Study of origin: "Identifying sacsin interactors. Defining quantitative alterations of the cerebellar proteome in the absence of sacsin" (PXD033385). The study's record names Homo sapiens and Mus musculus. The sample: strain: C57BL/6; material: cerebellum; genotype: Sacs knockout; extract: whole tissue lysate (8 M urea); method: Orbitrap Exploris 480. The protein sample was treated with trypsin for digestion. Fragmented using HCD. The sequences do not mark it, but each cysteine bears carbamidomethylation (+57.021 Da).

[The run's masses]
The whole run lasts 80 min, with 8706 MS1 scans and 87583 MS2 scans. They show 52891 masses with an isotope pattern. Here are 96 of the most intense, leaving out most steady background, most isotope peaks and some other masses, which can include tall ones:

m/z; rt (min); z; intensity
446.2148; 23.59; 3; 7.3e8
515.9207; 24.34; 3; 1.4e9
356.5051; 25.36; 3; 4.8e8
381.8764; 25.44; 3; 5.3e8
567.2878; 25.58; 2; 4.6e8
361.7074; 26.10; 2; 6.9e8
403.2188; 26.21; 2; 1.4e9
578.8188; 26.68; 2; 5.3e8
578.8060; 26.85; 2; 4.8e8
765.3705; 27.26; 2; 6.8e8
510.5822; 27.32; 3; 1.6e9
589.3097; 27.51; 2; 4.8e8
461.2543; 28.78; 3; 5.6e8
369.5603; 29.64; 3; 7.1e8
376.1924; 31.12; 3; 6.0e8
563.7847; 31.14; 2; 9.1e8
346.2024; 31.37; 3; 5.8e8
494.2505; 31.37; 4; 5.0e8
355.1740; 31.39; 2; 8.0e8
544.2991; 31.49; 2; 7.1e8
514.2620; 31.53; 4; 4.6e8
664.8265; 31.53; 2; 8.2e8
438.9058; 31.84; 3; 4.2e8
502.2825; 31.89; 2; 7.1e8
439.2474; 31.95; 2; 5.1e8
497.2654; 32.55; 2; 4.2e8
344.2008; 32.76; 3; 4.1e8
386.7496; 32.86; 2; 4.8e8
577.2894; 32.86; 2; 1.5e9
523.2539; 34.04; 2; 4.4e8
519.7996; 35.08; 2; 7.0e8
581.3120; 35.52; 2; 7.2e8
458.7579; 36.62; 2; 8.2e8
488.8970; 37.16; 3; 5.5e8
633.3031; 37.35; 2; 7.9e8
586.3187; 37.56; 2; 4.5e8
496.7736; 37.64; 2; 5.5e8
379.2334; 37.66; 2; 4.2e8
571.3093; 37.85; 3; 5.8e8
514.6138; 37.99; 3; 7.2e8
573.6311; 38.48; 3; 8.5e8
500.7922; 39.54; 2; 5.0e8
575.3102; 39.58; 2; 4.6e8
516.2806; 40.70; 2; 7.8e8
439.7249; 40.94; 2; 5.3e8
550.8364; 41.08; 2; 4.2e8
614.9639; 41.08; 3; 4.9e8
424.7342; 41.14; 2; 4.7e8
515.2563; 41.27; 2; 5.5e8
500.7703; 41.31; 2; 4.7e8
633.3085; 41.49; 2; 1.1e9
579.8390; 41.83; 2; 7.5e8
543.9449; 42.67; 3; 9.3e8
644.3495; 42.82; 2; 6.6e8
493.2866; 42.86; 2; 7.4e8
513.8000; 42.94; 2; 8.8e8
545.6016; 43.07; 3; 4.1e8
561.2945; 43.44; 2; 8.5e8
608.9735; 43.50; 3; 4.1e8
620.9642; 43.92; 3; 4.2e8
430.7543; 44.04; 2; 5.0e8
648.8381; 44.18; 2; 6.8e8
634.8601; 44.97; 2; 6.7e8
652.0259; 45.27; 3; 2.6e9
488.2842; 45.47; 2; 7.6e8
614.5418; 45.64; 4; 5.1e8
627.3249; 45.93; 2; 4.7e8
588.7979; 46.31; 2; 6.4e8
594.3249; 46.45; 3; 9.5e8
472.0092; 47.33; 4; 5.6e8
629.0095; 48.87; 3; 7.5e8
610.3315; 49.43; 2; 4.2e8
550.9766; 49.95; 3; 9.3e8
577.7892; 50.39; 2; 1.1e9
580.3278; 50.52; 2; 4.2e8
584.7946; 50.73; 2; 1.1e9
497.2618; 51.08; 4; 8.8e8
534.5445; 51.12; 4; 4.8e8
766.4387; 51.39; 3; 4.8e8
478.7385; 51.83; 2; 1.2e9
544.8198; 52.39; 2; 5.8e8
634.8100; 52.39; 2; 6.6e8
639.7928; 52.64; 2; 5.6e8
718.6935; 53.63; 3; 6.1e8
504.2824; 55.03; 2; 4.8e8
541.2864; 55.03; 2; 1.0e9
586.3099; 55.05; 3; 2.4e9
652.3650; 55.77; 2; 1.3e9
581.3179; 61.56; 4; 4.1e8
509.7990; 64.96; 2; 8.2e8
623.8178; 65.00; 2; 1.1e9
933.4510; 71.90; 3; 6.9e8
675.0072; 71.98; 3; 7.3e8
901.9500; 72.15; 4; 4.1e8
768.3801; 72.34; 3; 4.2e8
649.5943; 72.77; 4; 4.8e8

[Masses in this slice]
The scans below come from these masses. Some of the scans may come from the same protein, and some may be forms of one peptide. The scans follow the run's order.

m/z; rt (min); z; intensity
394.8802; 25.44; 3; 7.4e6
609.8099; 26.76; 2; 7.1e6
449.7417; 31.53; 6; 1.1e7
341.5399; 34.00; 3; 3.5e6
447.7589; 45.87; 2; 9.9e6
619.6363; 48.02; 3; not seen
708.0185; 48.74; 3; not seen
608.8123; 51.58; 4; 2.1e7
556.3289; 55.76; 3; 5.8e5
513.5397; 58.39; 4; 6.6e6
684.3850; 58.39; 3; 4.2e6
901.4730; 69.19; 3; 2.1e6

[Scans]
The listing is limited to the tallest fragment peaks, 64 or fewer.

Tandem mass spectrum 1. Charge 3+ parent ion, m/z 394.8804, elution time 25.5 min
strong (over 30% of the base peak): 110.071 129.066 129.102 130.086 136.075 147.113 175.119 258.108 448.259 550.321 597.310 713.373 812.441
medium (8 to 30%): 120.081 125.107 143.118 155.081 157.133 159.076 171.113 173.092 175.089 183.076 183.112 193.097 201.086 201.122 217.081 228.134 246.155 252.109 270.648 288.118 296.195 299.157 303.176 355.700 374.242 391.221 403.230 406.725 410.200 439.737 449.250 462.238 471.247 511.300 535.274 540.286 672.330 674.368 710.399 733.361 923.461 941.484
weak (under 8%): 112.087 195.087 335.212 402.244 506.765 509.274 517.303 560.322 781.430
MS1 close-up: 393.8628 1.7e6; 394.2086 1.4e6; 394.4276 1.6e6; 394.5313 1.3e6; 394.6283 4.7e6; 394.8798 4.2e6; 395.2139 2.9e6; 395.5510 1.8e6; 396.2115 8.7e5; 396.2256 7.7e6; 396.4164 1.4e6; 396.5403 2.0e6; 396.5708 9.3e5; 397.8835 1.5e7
Hits:
1. IGAEVYHH[Oxidation]LK 0.35
2. IGAEVYH[Oxidation]HLK 0.35
Too few site-determining ions to place the modification firmly.
From: Beta-enolase (Eno3, P21550), if the peptide is right
Marked peaks, taking the likeliest candidate:
| m/z | ion |
|---|---|
| 110.071 | imm H |
| 129.102 | y1-H2O |
| 130.086 | y1-NH3 |
| 136.075 | imm Y |
| 143.118 | a2 |
| 147.113 | y1 |
| 171.113 | b2 |
| 258.108 | int. GAE |
| 406.725 | y6 2+ |
| 462.238 | y7-H2O 2+ |
| 471.247 | y7 2+ |
| 506.765 | y8 2+ |
| 535.274 | y9 2+ |
| 713.373 | y5 |
| 812.441 | y6 |
| 941.484 | y7 |

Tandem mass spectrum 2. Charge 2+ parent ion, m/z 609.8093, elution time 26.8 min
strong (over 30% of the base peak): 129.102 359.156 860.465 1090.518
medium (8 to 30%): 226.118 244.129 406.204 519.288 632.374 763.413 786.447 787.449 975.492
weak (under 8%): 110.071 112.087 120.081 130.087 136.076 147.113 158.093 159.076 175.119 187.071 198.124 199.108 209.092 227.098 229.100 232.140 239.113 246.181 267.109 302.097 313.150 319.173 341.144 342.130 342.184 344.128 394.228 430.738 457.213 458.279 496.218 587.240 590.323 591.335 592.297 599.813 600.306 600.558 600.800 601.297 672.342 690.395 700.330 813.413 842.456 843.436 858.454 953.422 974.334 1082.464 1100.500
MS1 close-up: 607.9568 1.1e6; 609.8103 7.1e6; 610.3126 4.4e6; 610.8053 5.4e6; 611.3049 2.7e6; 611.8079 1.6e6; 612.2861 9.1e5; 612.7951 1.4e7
Hits:
1. KDDPMLLSSGR 0.99
From: Protein-L-isoaspartate(D-aspartate) O-methyltransferase (Pcmt1, P23506)
Marked peaks:
| m/z | ion |
|---|---|
| 112.087 | imm R-NH3 |
| 158.093 | y1-NH3 |
| 175.119 | y1 |
| 226.118 | b2-H2O |
| 229.100 | int. PM |
| 232.140 | y2 |
| 244.129 | b2 |
| 319.173 | y3 |
| 341.144 | b3-H2O |
| 342.130 | b3-NH3 |
| 342.184 | int. PML |
| 344.128 | int. DPM |
| 359.156 | b3 |
| 406.204 | y4 |
| 430.738 | y8 2+ |
| 457.213 | int. DPML |
| 519.288 | y5 |
| 600.800 | p-H2O 2+ |
| 601.297 | p-NH3 2+ |
| 632.374 | y6 |
| 672.342 | a6 |
| 700.330 | b6 |
| 763.413 | y7 |
| 813.413 | b7 |
| 842.456 | y8-H2O |
| 843.436 | y8-NH3 |
| 860.465 | y8 |
| 975.492 | y9 |
| 1090.518 | y10 |

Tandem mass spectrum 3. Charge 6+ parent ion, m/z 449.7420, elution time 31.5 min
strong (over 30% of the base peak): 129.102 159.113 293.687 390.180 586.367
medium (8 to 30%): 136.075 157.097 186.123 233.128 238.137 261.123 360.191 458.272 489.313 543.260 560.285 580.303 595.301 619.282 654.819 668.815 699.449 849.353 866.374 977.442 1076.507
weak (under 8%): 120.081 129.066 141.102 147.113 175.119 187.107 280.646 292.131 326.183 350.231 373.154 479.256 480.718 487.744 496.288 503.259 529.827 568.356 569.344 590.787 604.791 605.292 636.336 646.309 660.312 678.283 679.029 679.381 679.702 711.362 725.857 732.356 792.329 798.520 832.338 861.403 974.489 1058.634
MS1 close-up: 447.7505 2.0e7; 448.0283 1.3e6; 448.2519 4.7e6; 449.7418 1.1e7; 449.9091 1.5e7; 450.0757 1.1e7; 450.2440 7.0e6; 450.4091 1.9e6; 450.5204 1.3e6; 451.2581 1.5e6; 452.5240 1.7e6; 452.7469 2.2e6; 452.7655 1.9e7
Hits: unknown

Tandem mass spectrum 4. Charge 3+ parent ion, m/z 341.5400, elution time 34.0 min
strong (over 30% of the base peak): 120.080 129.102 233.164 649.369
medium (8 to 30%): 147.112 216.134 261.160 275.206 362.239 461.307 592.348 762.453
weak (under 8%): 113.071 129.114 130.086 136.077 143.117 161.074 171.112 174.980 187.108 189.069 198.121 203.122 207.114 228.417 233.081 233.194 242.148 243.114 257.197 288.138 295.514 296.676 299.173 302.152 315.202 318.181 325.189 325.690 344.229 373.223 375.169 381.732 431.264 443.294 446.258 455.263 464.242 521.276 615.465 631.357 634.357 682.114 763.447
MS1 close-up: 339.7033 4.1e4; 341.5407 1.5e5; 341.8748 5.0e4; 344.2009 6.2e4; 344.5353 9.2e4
Hits:
1. LFIGMVSKK 0.99
From: CUGBP Elav-like family member 2 (Celf2, Q9Z0H4)
Marked peaks:
| m/z | ion |
|---|---|
| 120.080 | imm F |
| 129.102 | y1-H2O |
| 130.086 | y1-NH3 |
| 143.117 | int. IG-CO |
| 147.112 | y1 |
| 161.074 | int. GM-CO |
| 171.112 | int. IG |
| 187.108 | int. VS |
| 189.069 | int. GM |
| 198.121 | int. SK-H2O |
| 216.134 | int. SK |
| 233.164 | a2 |
| 257.197 | y2-H2O |
| 261.160 | b2 |
| 275.206 | y2 |
| 288.138 | int. GMV |
| 296.676 | y5 2+ |
| 302.152 | int. IGM |
| 315.202 | int. VSK |
| 318.181 | int. FIG |
| 325.189 | y6 2+ |
| 344.229 | y3-H2O |
| 362.239 | y3 |
| 375.169 | int. GMVS |
| 381.732 | y7 2+ |
| 431.264 | b4 |
| 443.294 | y4-H2O |
| 446.258 | y8-H2O 2+ |
| 455.263 | y8 2+ |
| 461.307 | y4 |
| 592.348 | y5 |
| 631.357 | y6-H2O |
| 649.369 | y6 |
| 762.453 | y7 |

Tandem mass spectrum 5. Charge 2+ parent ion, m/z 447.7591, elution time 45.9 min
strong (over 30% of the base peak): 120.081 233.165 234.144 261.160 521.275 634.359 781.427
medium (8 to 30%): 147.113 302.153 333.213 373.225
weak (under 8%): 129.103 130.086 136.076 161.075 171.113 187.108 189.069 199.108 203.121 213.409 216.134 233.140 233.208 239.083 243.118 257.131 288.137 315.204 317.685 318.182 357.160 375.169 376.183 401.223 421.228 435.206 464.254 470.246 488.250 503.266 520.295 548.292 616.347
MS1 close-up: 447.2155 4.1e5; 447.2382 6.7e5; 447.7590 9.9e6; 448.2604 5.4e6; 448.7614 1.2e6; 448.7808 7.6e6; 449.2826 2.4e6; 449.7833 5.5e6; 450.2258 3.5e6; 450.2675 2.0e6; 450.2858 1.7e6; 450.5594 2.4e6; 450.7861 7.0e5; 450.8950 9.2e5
Relative to scan 4, this peptide measures about 128.09 Da lighter. Shared peaks include scan 4's b2 and y1. Moved by the same mass: scan 4's y3 to 234.144 (y2 here), y4 to 333.213 (y3 here), y5 to 464.254 (y4 here), y6 to 521.275 (y5 here), y7 to 634.359 (y6 here).
Hits:
1. LFIGMVSK 0.99
From: CUGBP Elav-like family member 2 (Celf2, Q9Z0H4)
Marked peaks:
| m/z | ion |
|---|---|
| 120.081 | imm F |
| 129.103 | y1-H2O |
| 130.086 | y1-NH3 |
| 147.113 | y1 |
| 161.075 | int. GM-CO |
| 171.113 | int. IG |
| 187.108 | int. VS |
| 189.069 | int. GM |
| 216.134 | y2-H2O |
| 233.165 | a2 |
| 234.144 | y2 |
| 261.160 | b2 |
| 288.137 | int. GMV |
| 302.153 | int. IGM |
| 315.204 | y3-H2O |
| 317.685 | y6 2+ |
| 318.182 | int. FIG |
| 333.213 | y3 |
| 375.169 | int. GMVS |
| 401.223 | int. IGMV |
| 464.254 | y4 |
| 503.266 | y5-H2O |
| 521.275 | y5 |
| 616.347 | y6-H2O |
| 634.359 | y6 |
| 781.427 | y7 |

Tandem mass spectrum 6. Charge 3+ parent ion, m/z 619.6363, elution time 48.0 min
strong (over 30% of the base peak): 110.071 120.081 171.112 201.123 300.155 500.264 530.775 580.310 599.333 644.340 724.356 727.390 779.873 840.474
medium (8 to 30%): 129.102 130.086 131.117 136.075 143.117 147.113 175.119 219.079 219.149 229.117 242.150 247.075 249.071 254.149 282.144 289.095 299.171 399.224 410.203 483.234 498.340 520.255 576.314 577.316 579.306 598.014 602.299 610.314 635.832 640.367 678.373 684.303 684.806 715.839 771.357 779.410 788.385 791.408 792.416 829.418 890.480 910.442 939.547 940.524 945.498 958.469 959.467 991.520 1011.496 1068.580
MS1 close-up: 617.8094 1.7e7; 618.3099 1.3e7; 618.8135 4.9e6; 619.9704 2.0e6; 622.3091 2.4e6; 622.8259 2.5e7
Hits:
1. [Gln->pyro-Glu]-QGLQCQVCSFVVHRR 0.90
From: Protein kinase C gamma type (Prkcg, P63318)
Marked peaks:
| m/z | ion |
|---|---|
| 110.071 | imm H |
| 120.081 | imm F |
| 175.119 | y1 |
| 254.149 | a3 |
| 282.144 | b3 |
| 299.171 | int. GLQ |
| 410.203 | b4 |
| 530.775 | y8 2+ |
| 580.310 | y9 2+ |
| 635.832 | y10-NH3 2+ |
| 644.340 | y10 2+ |
| 715.839 | y11-NH3 2+ |
| 724.356 | y11 2+ |
| 779.873 | y12-NH3 2+ |
| 788.385 | y12 2+ |
Likely also present: VAEVLQVPPMR (2+, m/z 619.85): b2 171.112, b3 300.155, b4 399.224, y4 500.264, y5 599.333, b6 640.367, y6 727.390, y7 840.474, y8 939.547, y9 1068.580

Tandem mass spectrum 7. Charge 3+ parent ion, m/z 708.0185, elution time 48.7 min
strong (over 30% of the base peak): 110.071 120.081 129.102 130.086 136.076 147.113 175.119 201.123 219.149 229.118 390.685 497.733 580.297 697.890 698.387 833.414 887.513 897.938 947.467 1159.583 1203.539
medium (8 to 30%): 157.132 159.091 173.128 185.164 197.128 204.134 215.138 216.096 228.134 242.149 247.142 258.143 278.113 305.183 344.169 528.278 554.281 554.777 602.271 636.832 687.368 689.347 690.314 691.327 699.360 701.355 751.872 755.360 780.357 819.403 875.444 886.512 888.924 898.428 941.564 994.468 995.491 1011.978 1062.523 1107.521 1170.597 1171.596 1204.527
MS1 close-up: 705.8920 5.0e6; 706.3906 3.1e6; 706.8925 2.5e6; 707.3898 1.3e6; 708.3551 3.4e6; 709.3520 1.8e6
Hits:
1. VEVEYETLPGWKADTTGAR 0.99
From: Adenylosuccinate synthetase isozyme 1 (Adss1, P28650)
Marked peaks:
| m/z | ion |
|---|---|
| 136.076 | imm Y |
| 159.091 | imm W |
| 175.119 | y1 |
| 201.123 | a2 |
| 229.118 | b2 |
| 580.297 | y11 2+ |
| 602.271 | b5-H2O |
| 636.832 | y12 2+ |
| 687.368 | y13 2+ |
| 691.327 | y7 |
| 751.872 | b13 2+ |
| 833.414 | y15 2+ |
| 888.924 | y16-H2O 2+ |
| 897.938 | y16 2+ |
| 947.467 | y17 2+ |
| 1011.978 | y18 2+ |
| 1062.523 | y10 |
| 1159.583 | y11 |

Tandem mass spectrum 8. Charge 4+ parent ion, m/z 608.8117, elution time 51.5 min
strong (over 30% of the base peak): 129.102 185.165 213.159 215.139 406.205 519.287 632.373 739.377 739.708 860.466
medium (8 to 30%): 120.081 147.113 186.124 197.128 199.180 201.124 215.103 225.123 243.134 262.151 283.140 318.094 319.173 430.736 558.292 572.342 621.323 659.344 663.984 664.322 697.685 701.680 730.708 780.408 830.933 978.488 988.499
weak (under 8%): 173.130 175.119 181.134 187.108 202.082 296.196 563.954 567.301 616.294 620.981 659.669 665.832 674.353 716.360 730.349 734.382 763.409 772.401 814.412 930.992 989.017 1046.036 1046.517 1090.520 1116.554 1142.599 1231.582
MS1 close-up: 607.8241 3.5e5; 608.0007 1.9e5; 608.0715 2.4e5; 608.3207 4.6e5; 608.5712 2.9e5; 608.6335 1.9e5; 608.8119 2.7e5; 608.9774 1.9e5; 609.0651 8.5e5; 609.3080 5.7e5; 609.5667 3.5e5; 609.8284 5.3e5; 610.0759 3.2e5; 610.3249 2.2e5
Against scan 2, the neutral mass is about 1213.61 Da heavier. Recurring here: scan 2's y3, y4, y5, y6, y7, y8, y8 2+ and y10.
Hits:
1. ELVDDSITNVKKDDPMLLSSGR 0.99
From: Protein-L-isoaspartate(D-aspartate) O-methyltransferase (Pcmt1, P23506)
Marked peaks:
| m/z | ion |
|---|---|
| 175.119 | y1 |
| 215.139 | a2 |
| 225.123 | b2-H2O |
| 243.134 | b2 |
| 318.094 | int. DDS |
| 319.173 | y3 |
| 406.205 | y4 |
| 430.736 | y8 2+ |
| 519.287 | y5 |
| 632.373 | y6 |
| 659.344 | y18 3+ |
| 697.685 | y19 3+ |
| 730.708 | y20 3+ |
| 734.382 | b20 3+ |
| 763.409 | y7 |
| 780.408 | y14 2+ |
| 830.933 | y15 2+ |
| 860.466 | y8 |
| 930.992 | y17 2+ |
| 988.499 | y18 2+ |
| 1046.036 | y19 2+ |
| 1090.520 | y10 |

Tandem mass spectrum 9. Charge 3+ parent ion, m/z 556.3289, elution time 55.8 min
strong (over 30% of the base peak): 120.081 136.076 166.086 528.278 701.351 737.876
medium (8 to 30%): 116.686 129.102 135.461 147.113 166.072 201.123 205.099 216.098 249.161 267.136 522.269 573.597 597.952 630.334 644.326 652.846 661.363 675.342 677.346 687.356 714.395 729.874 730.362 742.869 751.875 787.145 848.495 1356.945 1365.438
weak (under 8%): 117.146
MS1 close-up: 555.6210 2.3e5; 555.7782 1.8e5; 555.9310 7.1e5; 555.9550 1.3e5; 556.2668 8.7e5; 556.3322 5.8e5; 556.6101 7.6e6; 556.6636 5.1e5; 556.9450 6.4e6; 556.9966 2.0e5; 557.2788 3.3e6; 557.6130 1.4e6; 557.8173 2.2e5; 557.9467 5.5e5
Hits: unassigned

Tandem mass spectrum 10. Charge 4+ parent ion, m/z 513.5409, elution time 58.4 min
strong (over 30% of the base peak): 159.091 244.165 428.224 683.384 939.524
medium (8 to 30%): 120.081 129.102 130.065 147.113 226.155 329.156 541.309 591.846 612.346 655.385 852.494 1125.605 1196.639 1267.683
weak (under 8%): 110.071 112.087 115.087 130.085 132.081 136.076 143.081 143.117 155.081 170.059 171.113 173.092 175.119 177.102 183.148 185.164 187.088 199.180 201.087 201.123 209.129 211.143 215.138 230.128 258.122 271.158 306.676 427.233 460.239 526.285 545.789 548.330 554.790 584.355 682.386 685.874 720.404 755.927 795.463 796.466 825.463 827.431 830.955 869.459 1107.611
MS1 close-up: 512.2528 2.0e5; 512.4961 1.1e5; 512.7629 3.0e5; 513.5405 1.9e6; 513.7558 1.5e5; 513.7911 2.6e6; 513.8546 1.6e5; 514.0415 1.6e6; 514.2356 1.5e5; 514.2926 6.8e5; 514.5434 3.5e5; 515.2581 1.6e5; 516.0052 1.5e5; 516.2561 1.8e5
Hits:
1. RGDVLAAWSGIRPLVTDPK 0.99
From: Glycerol-3-phosphate dehydrogenase, mitochondrial (Gpd2, Q64521)
Marked peaks:
| m/z | ion |
|---|---|
| 112.087 | imm R-NH3 |
| 115.087 | int. AA-CO |
| 129.102 | y1-H2O |
| 130.085 | y1-NH3 |
| 143.081 | int. AA |
| 143.117 | int. GI-CO |
| 147.113 | y1 |
| 159.091 | imm W |
| 171.113 | int. GI |
| 183.148 | int. PL-CO |
| 201.123 | int. VT |
| 211.143 | int. PL |
| 226.155 | y2-H2O |
| 230.128 | int. AW-CO |
| 244.165 | y2 |
| 258.122 | int. AW |
| 271.158 | b5 2+ |
| 306.676 | b6 2+ |
| 329.156 | b3 |
| 428.224 | b4 |
| 460.239 | y4 |
| 526.285 | int. PLVTD |
| 541.309 | b5 |
| 548.330 | y10 2+ |
| 584.355 | a6 |
| 591.846 | y11 2+ |
| 612.346 | b6 |
| 655.385 | a7 |
| 683.384 | b7 |
| 720.404 | y13 2+ |
| 755.927 | y14 2+ |
| 869.459 | b8 |

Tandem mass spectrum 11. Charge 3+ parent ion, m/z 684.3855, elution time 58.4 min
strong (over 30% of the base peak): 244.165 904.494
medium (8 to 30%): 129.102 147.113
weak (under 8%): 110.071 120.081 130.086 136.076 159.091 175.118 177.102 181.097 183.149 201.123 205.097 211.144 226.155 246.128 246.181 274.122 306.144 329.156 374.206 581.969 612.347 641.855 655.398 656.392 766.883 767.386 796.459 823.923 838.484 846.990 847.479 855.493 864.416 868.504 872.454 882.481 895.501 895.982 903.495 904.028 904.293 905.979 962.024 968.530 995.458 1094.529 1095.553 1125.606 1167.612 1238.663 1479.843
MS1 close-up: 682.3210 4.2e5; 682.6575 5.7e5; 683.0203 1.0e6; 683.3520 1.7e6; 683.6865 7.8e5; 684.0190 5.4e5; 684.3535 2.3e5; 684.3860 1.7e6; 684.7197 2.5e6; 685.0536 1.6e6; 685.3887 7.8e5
Same neutral mass as scan 10, at another charge and at about the same time. Recurring here: that scan's b3, b6, y1 and y2.
Hits:
1. RGDVLAAWSGIRPLVTDPK 0.90
From: Glycerol-3-phosphate dehydrogenase, mitochondrial (Gpd2, Q64521)
Marked peaks:
| m/z | ion |
|---|---|
| 129.102 | y1-H2O |
| 130.086 | y1-NH3 |
| 147.113 | y1 |
| 159.091 | imm W |
| 183.149 | int. PL-CO |
| 201.123 | int. VT |
| 211.144 | int. PL |
| 226.155 | y2-H2O |
| 244.165 | y2 |
| 329.156 | b3 |
| 612.347 | b6 |
| 641.855 | b12 2+ |
| 796.459 | b15 2+ |
| 846.990 | b16 2+ |
| 895.982 | b17-NH3 2+ |
| 904.494 | b17 2+ |

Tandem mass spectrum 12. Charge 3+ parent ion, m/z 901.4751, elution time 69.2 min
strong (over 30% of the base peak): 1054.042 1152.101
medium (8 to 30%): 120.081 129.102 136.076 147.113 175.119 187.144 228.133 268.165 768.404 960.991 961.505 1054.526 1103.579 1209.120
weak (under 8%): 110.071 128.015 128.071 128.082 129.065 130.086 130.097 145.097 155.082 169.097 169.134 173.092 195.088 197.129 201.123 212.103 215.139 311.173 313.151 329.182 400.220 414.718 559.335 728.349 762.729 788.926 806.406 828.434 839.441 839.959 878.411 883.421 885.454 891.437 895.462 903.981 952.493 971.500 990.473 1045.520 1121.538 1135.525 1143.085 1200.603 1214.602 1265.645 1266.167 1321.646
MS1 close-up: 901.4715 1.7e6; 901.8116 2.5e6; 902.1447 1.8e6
Hits:
1. ATLNPVWNETFVFNLKPGDVERR 0.99
From: Protein kinase C gamma type (Prkcg, P63318)
Marked peaks:
| m/z | ion |
|---|---|
| 120.081 | imm F |
| 145.097 | a2 |
| 155.082 | b2-H2O |
| 169.134 | int. PV-CO |
| 173.092 | b2 |
| 175.119 | y1 |
| 187.144 | int. TL-CO |
| 197.129 | int. PV |
| 212.103 | int. NP |
| 215.139 | int. TL |
| 228.133 | int. LN |
| 268.165 | b3-H2O |
| 311.173 | int. NPV |
| 329.182 | int. TLN |
| 400.220 | b4 |
| 414.718 | y7 2+ |
| 559.335 | y4 |
| 788.926 | y13 2+ |
| 828.434 | y7 |
| 895.462 | p-H2O 3+ |
| 903.981 | y15 2+ |
| 952.493 | y16-NH3 2+ |
| 960.991 | y16 2+ |
| 1045.520 | y17-NH3 2+ |
| 1054.042 | y17 2+ |
| 1103.579 | y18 2+ |
| 1143.085 | y19-H2O 2+ |
| 1152.101 | y19 2+ |
| 1200.603 | y20-NH3 2+ |
| 1209.120 | y20 2+ |

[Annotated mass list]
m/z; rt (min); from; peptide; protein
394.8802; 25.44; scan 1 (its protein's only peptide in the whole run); IGAEVYHH[Oxidation]LK (only a guess); Eno3, if the peptide is right (rests on one peptide)
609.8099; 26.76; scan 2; KDDPMLLSSGR; Pcmt1
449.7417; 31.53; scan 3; unlabelled; -
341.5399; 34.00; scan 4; LFIGMVSKK; Celf2
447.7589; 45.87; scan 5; LFIGMVSK; Celf2
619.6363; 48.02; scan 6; [Gln->pyro-Glu]-QGLQCQVCSFVVHRR; Prkcg
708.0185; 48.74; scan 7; VEVEYETLPGWKADTTGAR; Adss1
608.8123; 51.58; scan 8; ELVDDSITNVKKDDPMLLSSGR; Pcmt1
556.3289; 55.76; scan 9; unlabelled; -
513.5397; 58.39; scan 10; RGDVLAAWSGIRPLVTDPK; Gpd2
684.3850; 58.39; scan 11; RGDVLAAWSGIRPLVTDPK; Gpd2
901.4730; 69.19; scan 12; ATLNPVWNETFVFNLKPGDVERR; Prkcg

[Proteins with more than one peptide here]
- Scans 2 and 8: 2 peptides of Protein-L-isoaspartate(D-aspartate) O-methyltransferase (Pcmt1, P23506). These scans cover residues 114-135 of its 227 residues.
- Scans 4 and 5: 2 peptides of CUGBP Elav-like family member 2 (Celf2, Q9Z0H4). These scans cover residues 134-142 of its 508 residues.
- Scans 6 and 12: 2 peptides of Protein kinase C gamma type (Prkcg, P63318). These scans cover residues 62-76 and 217-239 of its 697 residues.